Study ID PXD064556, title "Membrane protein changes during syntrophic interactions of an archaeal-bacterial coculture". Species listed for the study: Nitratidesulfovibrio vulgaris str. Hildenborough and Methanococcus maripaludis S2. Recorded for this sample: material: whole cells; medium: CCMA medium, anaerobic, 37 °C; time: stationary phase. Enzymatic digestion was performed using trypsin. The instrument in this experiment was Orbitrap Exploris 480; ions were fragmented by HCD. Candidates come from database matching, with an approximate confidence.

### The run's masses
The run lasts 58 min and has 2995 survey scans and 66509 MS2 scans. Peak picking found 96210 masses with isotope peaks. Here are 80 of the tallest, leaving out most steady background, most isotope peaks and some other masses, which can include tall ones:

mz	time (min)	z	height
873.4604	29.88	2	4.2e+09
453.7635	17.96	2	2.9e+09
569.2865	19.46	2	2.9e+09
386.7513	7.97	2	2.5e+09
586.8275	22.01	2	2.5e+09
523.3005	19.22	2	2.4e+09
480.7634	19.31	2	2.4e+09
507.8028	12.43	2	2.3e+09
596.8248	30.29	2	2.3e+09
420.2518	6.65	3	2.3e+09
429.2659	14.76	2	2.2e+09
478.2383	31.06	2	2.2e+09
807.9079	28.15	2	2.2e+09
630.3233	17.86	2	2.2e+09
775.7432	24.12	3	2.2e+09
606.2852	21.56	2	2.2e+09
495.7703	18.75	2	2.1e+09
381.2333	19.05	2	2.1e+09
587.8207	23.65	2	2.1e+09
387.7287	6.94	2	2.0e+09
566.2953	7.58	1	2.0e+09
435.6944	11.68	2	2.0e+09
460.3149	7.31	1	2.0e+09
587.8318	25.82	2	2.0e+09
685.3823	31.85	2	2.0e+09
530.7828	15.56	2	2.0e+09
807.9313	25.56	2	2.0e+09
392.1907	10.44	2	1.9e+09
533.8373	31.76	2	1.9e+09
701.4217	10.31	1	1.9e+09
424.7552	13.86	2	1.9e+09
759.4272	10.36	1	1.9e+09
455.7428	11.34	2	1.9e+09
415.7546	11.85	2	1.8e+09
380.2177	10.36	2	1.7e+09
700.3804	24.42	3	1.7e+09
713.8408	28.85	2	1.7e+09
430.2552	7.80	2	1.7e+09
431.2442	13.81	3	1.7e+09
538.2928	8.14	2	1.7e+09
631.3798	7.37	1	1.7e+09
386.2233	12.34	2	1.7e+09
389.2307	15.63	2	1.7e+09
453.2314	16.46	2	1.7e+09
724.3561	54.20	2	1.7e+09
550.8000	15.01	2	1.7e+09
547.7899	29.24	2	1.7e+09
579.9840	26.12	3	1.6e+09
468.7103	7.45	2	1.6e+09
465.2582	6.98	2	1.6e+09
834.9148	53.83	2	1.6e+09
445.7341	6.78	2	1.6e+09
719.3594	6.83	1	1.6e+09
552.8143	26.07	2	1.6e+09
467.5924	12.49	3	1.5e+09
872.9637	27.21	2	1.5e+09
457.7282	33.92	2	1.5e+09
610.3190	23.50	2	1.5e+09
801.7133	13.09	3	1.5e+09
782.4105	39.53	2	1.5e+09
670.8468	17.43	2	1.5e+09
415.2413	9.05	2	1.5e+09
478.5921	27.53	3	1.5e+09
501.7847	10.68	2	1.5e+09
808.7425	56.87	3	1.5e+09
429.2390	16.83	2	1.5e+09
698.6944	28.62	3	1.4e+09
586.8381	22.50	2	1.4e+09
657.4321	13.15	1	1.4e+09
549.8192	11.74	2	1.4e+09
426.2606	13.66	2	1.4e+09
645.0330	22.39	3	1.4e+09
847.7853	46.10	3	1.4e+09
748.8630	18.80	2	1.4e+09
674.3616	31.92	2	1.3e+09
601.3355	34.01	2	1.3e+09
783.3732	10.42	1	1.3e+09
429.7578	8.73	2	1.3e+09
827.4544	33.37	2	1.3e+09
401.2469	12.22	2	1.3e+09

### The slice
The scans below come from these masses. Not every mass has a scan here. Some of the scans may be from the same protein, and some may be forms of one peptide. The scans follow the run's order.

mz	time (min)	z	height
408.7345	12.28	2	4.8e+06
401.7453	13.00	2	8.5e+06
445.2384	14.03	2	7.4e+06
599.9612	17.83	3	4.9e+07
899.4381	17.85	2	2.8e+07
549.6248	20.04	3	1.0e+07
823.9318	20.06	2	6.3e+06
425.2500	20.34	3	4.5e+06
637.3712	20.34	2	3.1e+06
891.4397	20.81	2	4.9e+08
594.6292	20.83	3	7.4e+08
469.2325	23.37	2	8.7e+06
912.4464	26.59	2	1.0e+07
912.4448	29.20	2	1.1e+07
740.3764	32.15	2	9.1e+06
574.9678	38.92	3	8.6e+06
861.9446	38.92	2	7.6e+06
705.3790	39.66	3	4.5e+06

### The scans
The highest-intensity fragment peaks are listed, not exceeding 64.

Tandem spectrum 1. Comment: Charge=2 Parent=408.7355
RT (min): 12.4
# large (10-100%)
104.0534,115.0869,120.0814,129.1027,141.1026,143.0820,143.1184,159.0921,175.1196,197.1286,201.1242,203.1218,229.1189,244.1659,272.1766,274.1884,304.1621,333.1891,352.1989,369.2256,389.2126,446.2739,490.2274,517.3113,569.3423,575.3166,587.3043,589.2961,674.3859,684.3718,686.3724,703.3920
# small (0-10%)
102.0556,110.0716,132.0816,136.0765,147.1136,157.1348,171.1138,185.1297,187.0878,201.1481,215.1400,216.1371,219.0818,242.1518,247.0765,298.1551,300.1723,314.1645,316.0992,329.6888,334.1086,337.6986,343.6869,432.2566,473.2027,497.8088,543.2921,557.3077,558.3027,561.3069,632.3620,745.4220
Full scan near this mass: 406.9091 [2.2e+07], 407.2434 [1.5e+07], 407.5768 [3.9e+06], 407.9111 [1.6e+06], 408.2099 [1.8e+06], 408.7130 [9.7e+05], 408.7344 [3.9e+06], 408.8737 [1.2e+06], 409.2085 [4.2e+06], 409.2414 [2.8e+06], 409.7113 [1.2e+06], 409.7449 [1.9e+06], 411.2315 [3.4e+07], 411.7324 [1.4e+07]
Interpreted peaks: y1 +R (175.1196); y3 +SA (333.1891); y4 +L (446.2739); y5 +E (575.3166); y6 +V (674.3859); y6++ (337.6986); y7 +A (745.4220); b2 +AA (143.0820); b3 +V (242.1518); y5-H2O (557.3077); a2 (115.0869); imm(E) (102.0556)
Interpretation: AAVELSAR
Confidence: 99%
Further peaks fit a co-eluting peptide: MDSLPPR (2+, m/z 408.21): b2 (247.0765); b3 (334.1086); y3 (369.2256); y5 (569.3423); y6 (684.3718)

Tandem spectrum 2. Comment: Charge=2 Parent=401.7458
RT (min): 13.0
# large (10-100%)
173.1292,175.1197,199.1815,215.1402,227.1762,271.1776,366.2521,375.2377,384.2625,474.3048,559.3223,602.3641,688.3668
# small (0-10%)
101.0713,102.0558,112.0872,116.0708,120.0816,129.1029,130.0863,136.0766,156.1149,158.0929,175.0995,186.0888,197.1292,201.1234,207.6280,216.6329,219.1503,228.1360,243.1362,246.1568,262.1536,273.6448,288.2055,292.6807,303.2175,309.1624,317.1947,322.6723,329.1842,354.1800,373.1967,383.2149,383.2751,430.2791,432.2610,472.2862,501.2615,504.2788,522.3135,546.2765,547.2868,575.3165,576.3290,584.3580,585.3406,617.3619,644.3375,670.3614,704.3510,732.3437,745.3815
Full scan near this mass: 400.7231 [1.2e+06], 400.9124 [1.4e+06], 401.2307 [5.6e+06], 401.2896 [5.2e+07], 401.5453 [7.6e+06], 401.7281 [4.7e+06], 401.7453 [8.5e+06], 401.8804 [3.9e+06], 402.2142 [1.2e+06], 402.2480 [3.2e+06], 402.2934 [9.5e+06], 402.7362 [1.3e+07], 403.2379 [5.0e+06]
Interpreted peaks: y1 +R (175.1197); y2 +S (262.1536); y3 +L (375.2377); y4 +V (474.3048); y5 +Q (602.3641); b2 +TV (201.1234); b3 +Q (329.1842); y1-NH3 (158.0929); y5-H2O (584.3580); y5-NH3 (585.3406); y5-H2O++ (292.6807); a2 (173.1292); int. VQ (228.1360); imm(Q) (101.0713); imm(R-NH3) (112.0872)
Interpretation: TVQVLSR
Confidence: 98%

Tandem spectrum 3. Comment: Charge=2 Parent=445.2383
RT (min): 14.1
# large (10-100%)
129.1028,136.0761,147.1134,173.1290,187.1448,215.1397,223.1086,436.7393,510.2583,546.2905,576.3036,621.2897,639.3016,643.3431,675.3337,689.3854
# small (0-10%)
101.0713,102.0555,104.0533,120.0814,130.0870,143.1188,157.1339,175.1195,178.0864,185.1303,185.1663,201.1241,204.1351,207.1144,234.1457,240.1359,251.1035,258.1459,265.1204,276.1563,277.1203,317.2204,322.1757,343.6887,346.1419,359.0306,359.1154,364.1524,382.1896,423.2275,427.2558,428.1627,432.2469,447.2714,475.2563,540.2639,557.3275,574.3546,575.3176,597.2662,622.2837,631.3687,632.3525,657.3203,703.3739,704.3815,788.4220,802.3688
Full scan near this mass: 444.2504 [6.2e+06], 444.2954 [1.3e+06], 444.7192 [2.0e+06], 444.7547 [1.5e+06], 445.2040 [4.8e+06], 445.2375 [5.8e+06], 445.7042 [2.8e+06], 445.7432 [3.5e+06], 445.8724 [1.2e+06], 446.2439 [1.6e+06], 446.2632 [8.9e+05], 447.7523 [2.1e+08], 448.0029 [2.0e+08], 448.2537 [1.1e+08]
Interpreted peaks: y1 +K (147.1134); y2 +G (204.1351); y3 +L (317.2204); y4 +D (432.2469); y5 +N (546.2905); y6 +E (675.3337); y7 +L (788.4220); b2 +TL (215.1397); y1-H2O (129.1028); y1-NH3 (130.0870); y6-H2O (657.3203); a2 (187.1448); imm(E) (102.0555)
Interpretation: TLENDLGK
Confidence: 99%
Further peaks fit a co-eluting peptide: SYESFEK (2+, m/z 445.20): b2 (251.1035); y2 (276.1563); y3 (423.2275); y4 (510.2583); y5 (639.3016); y6 (802.3688)

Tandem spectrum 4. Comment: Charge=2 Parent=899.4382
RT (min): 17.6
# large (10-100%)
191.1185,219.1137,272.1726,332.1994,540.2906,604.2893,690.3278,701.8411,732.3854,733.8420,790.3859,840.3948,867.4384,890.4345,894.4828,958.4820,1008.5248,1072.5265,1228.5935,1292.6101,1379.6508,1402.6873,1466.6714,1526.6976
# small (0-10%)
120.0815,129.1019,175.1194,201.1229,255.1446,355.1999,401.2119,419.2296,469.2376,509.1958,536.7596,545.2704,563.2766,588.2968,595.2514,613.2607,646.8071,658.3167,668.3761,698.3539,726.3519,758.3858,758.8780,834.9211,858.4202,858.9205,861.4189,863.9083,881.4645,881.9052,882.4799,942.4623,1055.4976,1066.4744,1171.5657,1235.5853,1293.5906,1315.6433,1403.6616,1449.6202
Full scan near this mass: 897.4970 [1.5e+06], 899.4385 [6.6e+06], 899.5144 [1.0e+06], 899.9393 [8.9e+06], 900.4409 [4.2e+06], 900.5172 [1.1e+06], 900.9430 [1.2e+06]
Interpreted peaks: y1 +R (175.1194); y5 (604.2893); y6 +K (732.3854); y7 +E (861.4189); y8 +P (958.4820); y9 +N (1072.5265); y9++ (536.7596); y10 +Y (1235.5853); y11 +G (1292.6101); y11++ (646.8071); y12 +S (1379.6508); y12++ (690.3278); y13 +S (1466.6714); y13++ (733.8420); y14++ +I (790.3859); y15++ +F (863.9083); b2 +AF (219.1137); b3 +I (332.1994); b4 +S (419.2296); b6 +SG (563.2766); b7 +Y (726.3519); b8 +N (840.3948); b10 +PE (1066.4744); y5-CH4SO (540.2906); y8-CH4SO (894.4828); y9-CH4SO (1008.5248); y9-NH3 (1055.4976); y12-CH4SO (1315.6433); y13-CH4SO++ (701.8411); y14-CH4SO++ (758.3858); b6-H2O (545.2704); a2 (191.1185); a7 (698.3539); prec-CH4SO++ (867.4384); prec-H2O++ (890.4345); int. IS (201.1229); int. PEK (355.1999); imm(F) (120.0815)
Interpretation: AFISSGYNPEKPM(ox)ANR
Confidence: 99%

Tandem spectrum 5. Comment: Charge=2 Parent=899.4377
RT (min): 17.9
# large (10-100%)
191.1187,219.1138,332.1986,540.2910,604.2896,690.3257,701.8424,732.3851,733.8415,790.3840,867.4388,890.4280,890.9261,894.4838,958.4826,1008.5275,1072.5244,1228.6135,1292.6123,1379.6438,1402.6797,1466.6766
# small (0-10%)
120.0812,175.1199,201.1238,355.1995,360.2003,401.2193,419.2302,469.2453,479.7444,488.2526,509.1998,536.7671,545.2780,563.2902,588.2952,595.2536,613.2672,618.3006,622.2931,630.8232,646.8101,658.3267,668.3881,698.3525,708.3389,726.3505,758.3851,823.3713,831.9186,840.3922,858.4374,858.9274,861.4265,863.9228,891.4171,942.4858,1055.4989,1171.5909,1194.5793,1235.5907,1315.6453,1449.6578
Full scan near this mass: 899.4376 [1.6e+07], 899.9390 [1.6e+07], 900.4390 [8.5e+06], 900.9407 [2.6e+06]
Same precursor as scan 4 and at about the same time. The peaks in common include that scan's y11, y11++, y12, y12++, y13, y13++, y14++ and y15++.
Interpreted peaks: y1 +R (175.1199); y3 +AN (360.2003); y5 +PM(ox) (604.2896); y6 +K (732.3851); y7 +E (861.4265); y8 +P (958.4826); y8++ (479.7444); y9 +N (1072.5244); y9++ (536.7671); y10 +Y (1235.5907); y10++ (618.3006); y11 +G (1292.6123); y11++ (646.8101); y12 +S (1379.6438); y12++ (690.3257); y13 +S (1466.6766); y13++ (733.8415); y14++ +I (790.3840); y15++ +F (863.9228); b2 +AF (219.1138); b3 +I (332.1986); b4 +S (419.2302); b6 +SG (563.2902); b7 +Y (726.3505); b8 +N (840.3922); b11 +PEK (1194.5793); y5-CH4SO (540.2910); y6-CH4SO (668.3881); y8-CH4SO (894.4838); y9-CH4SO (1008.5275); y9-NH3 (1055.4989); y10-CH4SO (1171.5909); y11-CH4SO (1228.6135); y12-CH4SO (1315.6453); y12-CH4SO++ (658.3267); y13-CH4SO (1402.6797); y13-NH3 (1449.6578); y13-CH4SO++ (701.8424); y14-CH4SO++ (758.3851); y15-CH4SO++ (831.9186); b4-H2O (401.2193); b5-H2O (488.2526); b6-H2O (545.2780); b7-H2O (708.3389); b8-NH3 (823.3713); a2 (191.1187); a7 (698.3525); prec-CH4SO++ (867.4388); prec-H2O++ (890.4280); prec-NH3++ (890.9261); int. IS (201.1238); int. PEK (355.1995); int. NPEK (469.2453); imm(F) (120.0812)
Interpretation: AFISSGYNPEKPM(ox)ANR
Confidence: 99%

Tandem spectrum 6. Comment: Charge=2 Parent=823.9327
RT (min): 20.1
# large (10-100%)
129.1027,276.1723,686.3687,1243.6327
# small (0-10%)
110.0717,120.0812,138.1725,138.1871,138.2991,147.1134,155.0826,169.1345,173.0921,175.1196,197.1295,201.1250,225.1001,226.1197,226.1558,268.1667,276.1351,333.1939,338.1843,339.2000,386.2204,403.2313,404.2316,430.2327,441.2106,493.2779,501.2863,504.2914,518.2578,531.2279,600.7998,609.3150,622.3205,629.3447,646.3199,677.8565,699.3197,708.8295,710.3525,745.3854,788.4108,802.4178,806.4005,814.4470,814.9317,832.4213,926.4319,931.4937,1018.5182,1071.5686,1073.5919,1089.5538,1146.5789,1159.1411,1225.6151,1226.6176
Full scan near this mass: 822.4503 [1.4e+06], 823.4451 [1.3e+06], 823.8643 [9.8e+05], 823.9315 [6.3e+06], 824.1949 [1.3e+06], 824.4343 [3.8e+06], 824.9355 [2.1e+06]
Interpreted peaks: y1 +R (175.1196); y3 +VE (403.2313); y4 +D (518.2578); y5 +Q (646.3199); y6 +V (745.3854); y7 +S (832.4213); y8 +V (931.4937); y9 +S (1018.5182); y10 +A (1089.5538); y11 +G (1146.5789); y12 +P (1243.6327); y12++ (622.3205); y13++ +K (686.3687); y15++ +GF (788.4108); b3 +AGF (276.1351); b4 +K (404.2316); b5 +P (501.2863); b7 +GA (629.3447); y12-H2O (1225.6151); y13-NH3++ (677.8565); b4-H2O (386.2204); b13-H2O (1226.6176); prec-H2O++ (814.9317); int. PG (155.0826); int. PGA (226.1197); int. KP (226.1558); int. FK (276.1723); int. GFK (333.1939); imm(F) (120.0812)
Interpretation: AGFKPGASVSVQDVER
Confidence: 99%

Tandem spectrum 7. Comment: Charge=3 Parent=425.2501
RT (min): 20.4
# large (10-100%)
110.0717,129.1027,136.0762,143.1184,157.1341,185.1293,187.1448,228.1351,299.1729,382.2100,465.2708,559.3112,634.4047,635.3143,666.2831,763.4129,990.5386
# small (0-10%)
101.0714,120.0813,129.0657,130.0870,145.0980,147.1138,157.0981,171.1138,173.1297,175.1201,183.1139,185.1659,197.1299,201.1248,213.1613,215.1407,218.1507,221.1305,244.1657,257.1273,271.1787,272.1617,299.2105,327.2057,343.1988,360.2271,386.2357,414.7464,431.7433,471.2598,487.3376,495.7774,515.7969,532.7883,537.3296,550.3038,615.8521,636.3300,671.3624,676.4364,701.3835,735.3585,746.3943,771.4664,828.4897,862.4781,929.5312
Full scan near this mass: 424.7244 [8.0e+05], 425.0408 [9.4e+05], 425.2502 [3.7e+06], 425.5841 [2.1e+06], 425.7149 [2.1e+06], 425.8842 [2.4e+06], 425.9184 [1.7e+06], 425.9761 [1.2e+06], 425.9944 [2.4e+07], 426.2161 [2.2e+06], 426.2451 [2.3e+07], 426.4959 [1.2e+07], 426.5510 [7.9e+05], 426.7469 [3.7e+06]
Interpreted peaks: y1 +K (147.1138); y6 (763.4129); y6++ (382.2100); y7 +V (862.4781); y7++ (431.7433); y9 +GA (990.5386); y9++ (495.7774); b2 +IA (185.1293); y1-H2O (129.1027); y1-NH3 (130.0870); y6-NH3 (746.3943); a2 (157.1341); int. AVG (228.1351); int. AVGA (299.1729); int. VGAV (327.2057); imm(F) (120.0813)
Interpretation: IAVGAVPESFRK
Confidence: 90%
Further peaks fit a co-eluting peptide: TLGAQISTTGHFAIKR (4+, m/z 425.99): y1 (175.1201); b2 (215.1407); b3 (272.1617); b4 (343.1988); b5 (471.2598); y4 (487.3376); y5 (634.4047); y6 (771.4664); y7 (828.4897); y8 (929.5312)

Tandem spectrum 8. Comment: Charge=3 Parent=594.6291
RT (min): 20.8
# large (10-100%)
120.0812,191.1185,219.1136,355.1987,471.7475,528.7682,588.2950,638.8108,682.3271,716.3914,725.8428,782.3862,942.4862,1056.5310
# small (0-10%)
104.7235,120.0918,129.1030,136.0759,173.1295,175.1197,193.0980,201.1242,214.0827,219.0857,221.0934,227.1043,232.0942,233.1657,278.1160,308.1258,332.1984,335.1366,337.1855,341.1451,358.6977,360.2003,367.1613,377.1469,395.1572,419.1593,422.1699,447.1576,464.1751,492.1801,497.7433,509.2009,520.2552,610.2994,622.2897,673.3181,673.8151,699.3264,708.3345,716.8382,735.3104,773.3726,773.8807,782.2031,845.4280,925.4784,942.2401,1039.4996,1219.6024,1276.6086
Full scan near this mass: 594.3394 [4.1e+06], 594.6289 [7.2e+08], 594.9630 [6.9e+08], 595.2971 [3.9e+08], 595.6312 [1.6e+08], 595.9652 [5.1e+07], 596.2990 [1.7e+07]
Against scan 5, the neutral mass is about 16.00 Da lighter. Recurring here: that scan's b2, b3, y1 and y3. Shifted by that mass, divided by the ion's charge: that scan's y5 to 588.2950, y6 to 716.3914, y7 to 845.4280, y8 to 942.4862, y8++ to 471.7475.
Interpreted peaks: y1 +R (175.1197); y3 +AN (360.2003); y5 +PM (588.2950); y6 +K (716.3914); y6++ (358.6977); y7 +E (845.4280); y8 +P (942.4862); y8++ (471.7475); y9 +N (1056.5310); y9++ (528.7682); y10 +Y (1219.6024); y10++ (610.2994); y11 +G (1276.6086); y11++ (638.8108); y12++ +S (682.3271); y13++ +S (725.8428); y14++ +I (782.3862); b2 +AF (219.1136); b3 +I (332.1984); y9-NH3 (1039.4996); y9-NH3++ (520.2552); y12-H2O++ (673.3181); y12-NH3++ (673.8151); y13-H2O++ (716.8382); b7-H2O (708.3345); a2 (191.1185); int. IS-CO (173.1295); int. GY-CO (193.0980); int. IS (201.1242); int. SSG-H2O (214.0827); int. GY (221.0934); int. PE (227.1043); int. SSG (232.0942); int. YN (278.1160); int. SGY (308.1258); int. GYN (335.1366); int. PEK-H2O (337.1855); int. NPE (341.1451); int. PEK (355.1987); int. SSGY (395.1572); int. SGYN (422.1699); imm(F) (120.0812); imm(Y) (136.0759)
Interpretation: AFISSGYNPEKPMANR
Confidence: 99%

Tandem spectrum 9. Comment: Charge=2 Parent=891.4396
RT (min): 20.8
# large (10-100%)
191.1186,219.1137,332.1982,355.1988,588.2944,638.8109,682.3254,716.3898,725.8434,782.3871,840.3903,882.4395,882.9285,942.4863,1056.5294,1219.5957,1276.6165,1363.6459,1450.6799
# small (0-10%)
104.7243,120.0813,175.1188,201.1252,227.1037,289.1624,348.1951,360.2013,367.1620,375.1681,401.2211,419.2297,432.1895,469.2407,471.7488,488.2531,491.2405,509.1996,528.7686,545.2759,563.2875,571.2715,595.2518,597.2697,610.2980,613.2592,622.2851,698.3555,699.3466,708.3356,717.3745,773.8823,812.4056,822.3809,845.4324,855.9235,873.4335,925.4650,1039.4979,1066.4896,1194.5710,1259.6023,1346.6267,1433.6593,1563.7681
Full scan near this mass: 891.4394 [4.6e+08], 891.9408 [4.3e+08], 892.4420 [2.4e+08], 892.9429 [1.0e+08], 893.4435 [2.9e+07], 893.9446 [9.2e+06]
The same neutral mass as scan 8, at another charge and at about the same time. Recurring here: that scan's y9++, y10, y10++, y11, y11++, y12++, y13++ and y14++.
Interpreted peaks: y1 +R (175.1188); y2 +N (289.1624); y3 +A (360.2013); y4 +M (491.2405); y5 +P (588.2944); y6 +K (716.3898); y7 +E (845.4324); y8 +P (942.4863); y8++ (471.7488); y9 +N (1056.5294); y9++ (528.7686); y10 +Y (1219.5957); y10++ (610.2980); y11 +G (1276.6165); y11++ (638.8109); y12 +S (1363.6459); y12++ (682.3254); y13 +S (1450.6799); y13++ (725.8434); y14 +I (1563.7681); y14++ (782.3871); y15++ +F (855.9235); b2 +AF (219.1137); b3 +I (332.1982); b4 +S (419.2297); b6 +SG (563.2875); b8 +YN (840.3903); b10 +PE (1066.4896); b11 +K (1194.5710); y5-NH3 (571.2715); y8-NH3 (925.4650); y9-NH3 (1039.4979); y12-NH3 (1346.6267); y13-NH3 (1433.6593); b4-H2O (401.2211); b5-H2O (488.2531); b6-H2O (545.2759); b7-H2O (708.3356); b8-H2O (822.3809); a2 (191.1186); prec-H2O++ (882.4395); prec-NH3++ (882.9285); int. IS (201.1252); int. PE (227.1037); int. FIS (348.1951); int. PEK (355.1988); int. YNP (375.1681); int. GYNP (432.1895); int. NPEK (469.2407); imm(F) (120.0813)
Interpretation: AFISSGYNPEKPMANR
Confidence: 99%

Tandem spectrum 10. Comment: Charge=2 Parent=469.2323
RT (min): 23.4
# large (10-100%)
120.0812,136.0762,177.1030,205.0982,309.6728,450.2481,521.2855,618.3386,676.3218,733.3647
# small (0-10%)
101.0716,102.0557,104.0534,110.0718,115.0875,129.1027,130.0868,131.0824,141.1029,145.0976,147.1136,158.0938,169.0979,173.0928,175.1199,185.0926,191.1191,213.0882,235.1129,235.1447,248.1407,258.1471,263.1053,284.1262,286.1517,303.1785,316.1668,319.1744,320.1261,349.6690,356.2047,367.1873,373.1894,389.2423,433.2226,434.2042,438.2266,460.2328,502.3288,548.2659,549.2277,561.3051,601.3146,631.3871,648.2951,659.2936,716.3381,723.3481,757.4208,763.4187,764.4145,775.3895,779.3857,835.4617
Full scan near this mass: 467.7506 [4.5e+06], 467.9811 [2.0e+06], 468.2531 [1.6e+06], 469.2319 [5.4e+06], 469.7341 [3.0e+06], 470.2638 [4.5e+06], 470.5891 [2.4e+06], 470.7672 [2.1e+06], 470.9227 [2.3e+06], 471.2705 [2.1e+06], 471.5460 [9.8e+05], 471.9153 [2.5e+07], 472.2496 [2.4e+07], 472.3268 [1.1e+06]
Interpreted peaks: y1 +R (175.1199); y3 +GA (303.1785); y4 +F (450.2481); y5 +A (521.2855); y6 +P (618.3386); y6++ (309.6728); y7 +D (733.3647); y7++ (367.1873); b2 +GF (205.0982); b3 +D (320.1261); y1-NH3 (158.0938); y3-NH3 (286.1517); y4-NH3 (433.2226); y6-NH3 (601.3146); y7-NH3 (716.3381); a2 (177.1030); int. PA-CO (141.1029); int. PA (169.0979); int. DP-CO (185.0926); int. DP (213.0882); int. FD (263.1053); int. DPA (284.1262); int. PAF (316.1668); int. PAFG (373.1894); imm(F) (120.0812)
Interpretation: GFDPAFGAR
Confidence: 99%

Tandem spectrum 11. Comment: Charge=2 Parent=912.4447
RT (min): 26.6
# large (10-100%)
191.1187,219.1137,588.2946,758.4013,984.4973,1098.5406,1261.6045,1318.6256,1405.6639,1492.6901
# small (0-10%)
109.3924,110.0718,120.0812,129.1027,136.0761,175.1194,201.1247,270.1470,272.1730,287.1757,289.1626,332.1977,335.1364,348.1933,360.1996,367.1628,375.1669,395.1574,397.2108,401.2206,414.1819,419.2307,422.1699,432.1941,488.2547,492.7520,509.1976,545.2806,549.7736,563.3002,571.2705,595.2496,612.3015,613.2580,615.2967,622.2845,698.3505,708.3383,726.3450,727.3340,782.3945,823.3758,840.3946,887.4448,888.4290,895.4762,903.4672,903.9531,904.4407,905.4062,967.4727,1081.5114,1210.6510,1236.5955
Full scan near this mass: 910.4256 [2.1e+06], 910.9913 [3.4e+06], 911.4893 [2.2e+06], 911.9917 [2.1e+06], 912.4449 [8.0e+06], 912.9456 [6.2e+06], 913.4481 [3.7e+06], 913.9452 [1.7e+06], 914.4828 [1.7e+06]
Compared with scan 8, this peptide measures about 42.01 Da heavier. The peaks in common include scan 8's b2, b3, y1, y3 and y5. Shifted by that mass, divided by the ion's charge: scan 8's y6 to 758.4013, y7 to 887.4448, y8 to 984.4973, y8++ to 492.7520, y9 to 1098.5406.
Interpreted peaks: y1 +R (175.1194); y2 +N (289.1626); y3 +A (360.1996); y5 +PM (588.2946); y6 +K(ac) (758.4013); y7 +E (887.4448); y8 +P (984.4973); y8++ (492.7520); y9 +N (1098.5406); y9++ (549.7736); y10 +Y (1261.6045); y11 +G (1318.6256); y12 +S (1405.6639); y13 +S (1492.6901); b2 +AF (219.1137); b3 +I (332.1977); b4 +S (419.2307); b7 +SGY (726.3450); b8 +N (840.3946); b11 +PEK(ac) (1236.5955); y5-NH3 (571.2705); y8-NH3 (967.4727); y9-NH3 (1081.5114); b4-H2O (401.2206); b5-H2O (488.2547); b7-H2O (708.3383); a2 (191.1187); a7 (698.3505); int. IS (201.1247); int. GYN (335.1364); int. FIS (348.1933); int. YNP (375.1669); int. SSGY (395.1574); int. PEK(ac) (397.2108); int. PMAN (414.1819); int. SGYN (422.1699); imm(F) (120.0812); imm(Y) (136.0761)
Interpretation: AFISSGYNPEK(ac)PMANR
Confidence: 99%

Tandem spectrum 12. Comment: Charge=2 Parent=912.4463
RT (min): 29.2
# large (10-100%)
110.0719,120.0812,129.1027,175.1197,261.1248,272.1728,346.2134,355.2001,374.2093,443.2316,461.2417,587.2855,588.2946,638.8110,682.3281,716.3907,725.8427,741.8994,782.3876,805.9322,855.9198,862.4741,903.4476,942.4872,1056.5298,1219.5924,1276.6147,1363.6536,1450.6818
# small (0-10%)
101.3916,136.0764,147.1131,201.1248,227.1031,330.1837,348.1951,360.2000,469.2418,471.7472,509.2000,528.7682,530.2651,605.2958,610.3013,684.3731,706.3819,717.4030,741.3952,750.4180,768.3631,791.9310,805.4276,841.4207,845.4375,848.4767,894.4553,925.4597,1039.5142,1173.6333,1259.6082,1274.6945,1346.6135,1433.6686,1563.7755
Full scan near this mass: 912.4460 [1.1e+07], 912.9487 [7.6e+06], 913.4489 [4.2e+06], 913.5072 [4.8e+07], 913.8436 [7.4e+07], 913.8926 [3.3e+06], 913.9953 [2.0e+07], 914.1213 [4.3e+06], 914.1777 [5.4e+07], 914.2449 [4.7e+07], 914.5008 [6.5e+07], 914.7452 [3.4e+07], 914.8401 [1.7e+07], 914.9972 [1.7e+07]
Same precursor as scan 11, but 3 min later. A modification may sit on another residue here, which would move the fragments between the two sites. The peaks in common include that scan's y1, y3 and y5.
Interpreted peaks: y1 +R (175.1197); y3 +AN (360.2000); y5 +PM (588.2946); y6 +K (716.3907); y7 +E (845.4375); y8 +P (942.4872); y8++ (471.7472); y9 +N (1056.5298); y9++ (528.7682); y10 +Y (1219.5924); y10++ (610.3013); y11 +G (1276.6147); y11++ (638.8110); y12 +S (1363.6536); y12++ (682.3281); y13 +S (1450.6818); y13++ (725.8427); y14 +I (1563.7755); y14++ (782.3876); y15++ +F (855.9198); b2 +(ac)-AF (261.1248); b3 +I (374.2093); b4 +S (461.2417); b6 +SG (605.2958); b7 +Y (768.3631); y8-NH3 (925.4597); y12-NH3 (1346.6135); b4-H2O (443.2316); b5-H2O (530.2651); b6-H2O (587.2855); a3 (346.2134); prec-H2O++ (903.4476); int. IS (201.1248); int. PE (227.1031); int. FIS-H2O (330.1837); int. FIS (348.1951); int. PEK (355.2001); int. NPEK (469.2418); imm(F) (120.0812); imm(Y) (136.0764)
Interpretation: (ac)-AFISSGYNPEKPMANR
Confidence: 99%

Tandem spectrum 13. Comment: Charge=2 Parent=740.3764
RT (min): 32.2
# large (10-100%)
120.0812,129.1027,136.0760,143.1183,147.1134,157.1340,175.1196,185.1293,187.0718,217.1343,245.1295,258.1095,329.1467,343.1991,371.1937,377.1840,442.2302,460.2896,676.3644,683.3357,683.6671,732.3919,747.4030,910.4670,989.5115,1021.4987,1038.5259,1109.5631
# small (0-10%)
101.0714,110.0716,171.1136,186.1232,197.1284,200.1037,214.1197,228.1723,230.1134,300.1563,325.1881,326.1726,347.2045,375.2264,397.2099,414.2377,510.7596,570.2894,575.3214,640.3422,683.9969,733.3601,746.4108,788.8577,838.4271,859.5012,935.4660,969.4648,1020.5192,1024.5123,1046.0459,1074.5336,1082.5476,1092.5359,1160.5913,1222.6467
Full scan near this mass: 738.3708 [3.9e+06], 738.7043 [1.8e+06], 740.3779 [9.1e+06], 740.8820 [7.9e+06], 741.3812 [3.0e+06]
Interpreted peaks: y1 +R (175.1196); y3 +TA (347.2045); y4 +L (460.2896); y5 +D (575.3214); y6 +T (676.3644); y7 +A (747.4030); y8 +Y (910.4670); y9 +Q (1038.5259); y10 +A (1109.5631); y11 +L (1222.6467); b2 +AD (187.0718); b3 +A (258.1095); b4 +L (371.1937); b5 +A (442.2302); b6 +Q (570.2894); b7 +Y (733.3601); y9-H2O (1020.5192); y9-NH3 (1021.4987); y9-H2O++ (510.7596); y10-NH3 (1092.5359); a3 (230.1134); a4 (343.1991); a5 (414.2377); int. AL-CO (157.1340); int. AL (185.1293); int. AQ (200.1037); int. DAL (300.1563); imm(Q) (101.0714); imm(Y) (136.0760)
Interpretation: ADALAQYATDLTAR
Confidence: 99%

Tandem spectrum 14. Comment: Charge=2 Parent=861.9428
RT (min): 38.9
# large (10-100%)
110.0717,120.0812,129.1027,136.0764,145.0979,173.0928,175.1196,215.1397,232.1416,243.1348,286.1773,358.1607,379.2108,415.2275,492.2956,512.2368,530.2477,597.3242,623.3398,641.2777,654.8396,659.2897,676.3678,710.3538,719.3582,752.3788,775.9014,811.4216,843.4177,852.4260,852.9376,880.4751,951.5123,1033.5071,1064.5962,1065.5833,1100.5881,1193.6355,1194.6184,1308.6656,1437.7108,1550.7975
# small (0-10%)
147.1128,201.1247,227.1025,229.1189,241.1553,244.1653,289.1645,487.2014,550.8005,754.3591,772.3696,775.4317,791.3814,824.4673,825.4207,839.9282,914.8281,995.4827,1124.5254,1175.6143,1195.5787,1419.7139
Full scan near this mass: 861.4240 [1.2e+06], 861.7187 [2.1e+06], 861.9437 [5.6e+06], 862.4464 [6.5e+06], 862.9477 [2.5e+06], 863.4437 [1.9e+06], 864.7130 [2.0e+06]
Interpreted peaks: y1 +R (175.1196); y2 +G (232.1416); y3 +F (379.2108); y4 +L (492.2956); y5 +M (623.3398); y6 +E (752.3788); y7 +K (880.4751); y8 +A (951.5123); y9 +L (1064.5962); y10 +E (1193.6355); y10++ (597.3242); y11 +D (1308.6656); y11++ (654.8396); y12 +E (1437.7108); y12++ (719.3582); y13 +I (1550.7975); y13++ (775.9014); y14++ +A (811.4216); b2 +TA (173.0928); b3 +I (286.1773); b5 +ED (530.2477); b6 +E (659.2897); b7 +L (772.3696); b8 +A (843.4177); y12-H2O++ (710.3538); b5-H2O (512.2368); b6-H2O (641.2777); b7-H2O (754.3591); a2 (145.0979); prec-H2O++ (852.9376); int. IE-CO (215.1397); int. IE (243.1348); int. IED (358.1607); imm(F) (120.0812)
Interpretation: TAIEDELAKEMLFGR
Confidence: 99%

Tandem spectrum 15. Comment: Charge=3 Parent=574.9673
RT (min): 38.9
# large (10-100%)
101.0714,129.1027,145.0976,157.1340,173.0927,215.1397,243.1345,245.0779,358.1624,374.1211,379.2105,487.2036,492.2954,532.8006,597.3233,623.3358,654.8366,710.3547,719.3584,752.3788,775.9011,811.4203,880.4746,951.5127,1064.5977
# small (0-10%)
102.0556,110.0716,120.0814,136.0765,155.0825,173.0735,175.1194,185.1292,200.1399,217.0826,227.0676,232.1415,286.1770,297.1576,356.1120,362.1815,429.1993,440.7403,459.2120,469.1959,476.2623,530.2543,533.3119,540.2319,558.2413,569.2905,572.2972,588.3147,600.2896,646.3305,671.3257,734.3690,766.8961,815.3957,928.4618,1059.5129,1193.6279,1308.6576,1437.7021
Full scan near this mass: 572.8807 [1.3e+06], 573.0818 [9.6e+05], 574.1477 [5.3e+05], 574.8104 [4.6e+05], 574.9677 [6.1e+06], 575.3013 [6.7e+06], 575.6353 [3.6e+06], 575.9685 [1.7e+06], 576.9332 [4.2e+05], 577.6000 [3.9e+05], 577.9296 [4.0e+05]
Same neutral mass as scan 14, in a different charge state and at about the same time. The peaks in common include scan 14's y9, y10++, y11, y11++, y12, y12++, y13++ and y14++.
Interpreted peaks: y1 +R (175.1194); y2 +G (232.1415); y3 +F (379.2105); y4 +L (492.2954); y5 +M (623.3358); y6 +E (752.3788); y7 +K (880.4746); y7++ (440.7403); y8 +A (951.5127); y8++ (476.2623); y9 +L (1064.5977); y9++ (532.8006); y10++ +E (597.3233); y11 +D (1308.6576); y11++ (654.8366); y12 +E (1437.7021); y12++ (719.3584); y13++ +I (775.9011); y14++ +A (811.4203); b2 +TA (173.0927); b3 +I (286.1770); y3-NH3 (362.1815); y6-H2O (734.3690); y10-H2O++ (588.3147); y12-H2O++ (710.3547); y13-H2O++ (766.8961); b2-H2O (155.0825); a2 (145.0976); prec-NH3+++ (569.2905); int. AI-CO (157.1340); int. AI (185.1292); int. AK (200.1399); int. IE-CO (215.1397); int. ED-CO (217.0826); int. ED-H2O (227.0676); int. IE (243.1345); int. ED (245.0779); int. EDE-H2O (356.1120); int. IED (358.1624); int. EDE (374.1211); int. AIED (429.1993); int. IEDE (487.2036); imm(E) (102.0556); imm(F) (120.0814)
Interpretation: TAIEDELAKEMLFGR
Confidence: 99%

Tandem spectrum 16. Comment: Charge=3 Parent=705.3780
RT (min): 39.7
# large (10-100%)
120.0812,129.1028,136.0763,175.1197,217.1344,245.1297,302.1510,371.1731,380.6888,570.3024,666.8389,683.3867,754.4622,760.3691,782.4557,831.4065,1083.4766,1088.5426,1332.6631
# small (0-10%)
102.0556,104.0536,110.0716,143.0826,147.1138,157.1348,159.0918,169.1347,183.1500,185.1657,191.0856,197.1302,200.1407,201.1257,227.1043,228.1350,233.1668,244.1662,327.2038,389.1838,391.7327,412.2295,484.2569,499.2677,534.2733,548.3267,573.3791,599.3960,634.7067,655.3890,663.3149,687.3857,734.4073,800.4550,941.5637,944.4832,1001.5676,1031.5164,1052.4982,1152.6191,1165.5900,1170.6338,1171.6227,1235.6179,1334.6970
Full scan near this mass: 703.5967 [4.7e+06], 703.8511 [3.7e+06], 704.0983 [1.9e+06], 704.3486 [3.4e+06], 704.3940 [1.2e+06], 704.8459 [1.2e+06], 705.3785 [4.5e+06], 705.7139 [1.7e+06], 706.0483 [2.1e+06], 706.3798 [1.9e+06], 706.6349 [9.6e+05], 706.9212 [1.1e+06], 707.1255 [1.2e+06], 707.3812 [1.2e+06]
Interpreted peaks: y1 +R (175.1197); y4 +VME (534.2733); y5 +E (663.3149); y6 +P (760.3691); y6++ (380.6888); y7 +A (831.4065); y8 +L (944.4832); y9 +S (1031.5164); y10 +G (1088.5426); y11 +F (1235.6179); y12 +P (1332.6631); y12++ (666.8389); b4 (499.2677); b5 +A (570.3024); b6 +L (683.3867); b7 +V (782.4557); b7++ (391.7327); b11 (1170.6338); b11-H2O (1152.6191); a6 (655.3890); a7 (754.4622); int. VP-CO (169.1347); int. VP (197.1302); int. SL (201.1257); int. PF-CO (217.1344); int. PE (227.1043); int. PF (245.1297); int. PFG (302.1510); int. PFGS (389.1838); imm(E) (102.0556); imm(M) (104.0536); imm(F) (120.0812)
Interpretation: NRLDALVPFGSLAPEVMER
Confidence: 99%

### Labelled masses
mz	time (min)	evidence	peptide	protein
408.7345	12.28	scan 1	AAVELSAR	clpA
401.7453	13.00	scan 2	TVQVLSR	clpA
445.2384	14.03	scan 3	TLENDLGK	clpA
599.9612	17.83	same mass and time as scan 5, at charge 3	AFISSGYNPEKPM(ox)ANR	dsvB
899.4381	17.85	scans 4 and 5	AFISSGYNPEKPM(ox)ANR	dsvB
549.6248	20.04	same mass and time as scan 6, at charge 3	AGFKPGASVSVQDVER	clpA
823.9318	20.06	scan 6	AGFKPGASVSVQDVER	clpA
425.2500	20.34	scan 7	IAVGAVPESFRK	clpA
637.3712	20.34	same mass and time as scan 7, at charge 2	IAVGAVPESFRK	clpA
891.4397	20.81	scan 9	AFISSGYNPEKPMANR	dsvB
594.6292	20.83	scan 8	AFISSGYNPEKPMANR	dsvB
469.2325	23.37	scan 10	GFDPAFGAR	clpA
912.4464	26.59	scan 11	AFISSGYNPEK(ac)PMANR	dsvB
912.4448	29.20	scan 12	(ac)-AFISSGYNPEKPMANR	dsvB
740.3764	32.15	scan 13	ADALAQYATDLTAR	clpA
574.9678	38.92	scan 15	TAIEDELAKEMLFGR	clpA
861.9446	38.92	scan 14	TAIEDELAKEMLFGR	clpA
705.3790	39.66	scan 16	NRLDALVPFGSLAPEVMER	clpA

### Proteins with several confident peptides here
- Scans 1, 2, 3, 6, 7, 10, 13, 14, 15 and 16: 9 peptides of ATP-dependent Clp protease, ATP-binding subunit ClpA (clpA, Q72BN3, Nitratidesulfovibrio vulgaris). These scans cover residues 163-176, 195-201, 228-239, 377-384, 410-425, 448-455, 642-660, 694-702 and 710-724 of its 776 residues.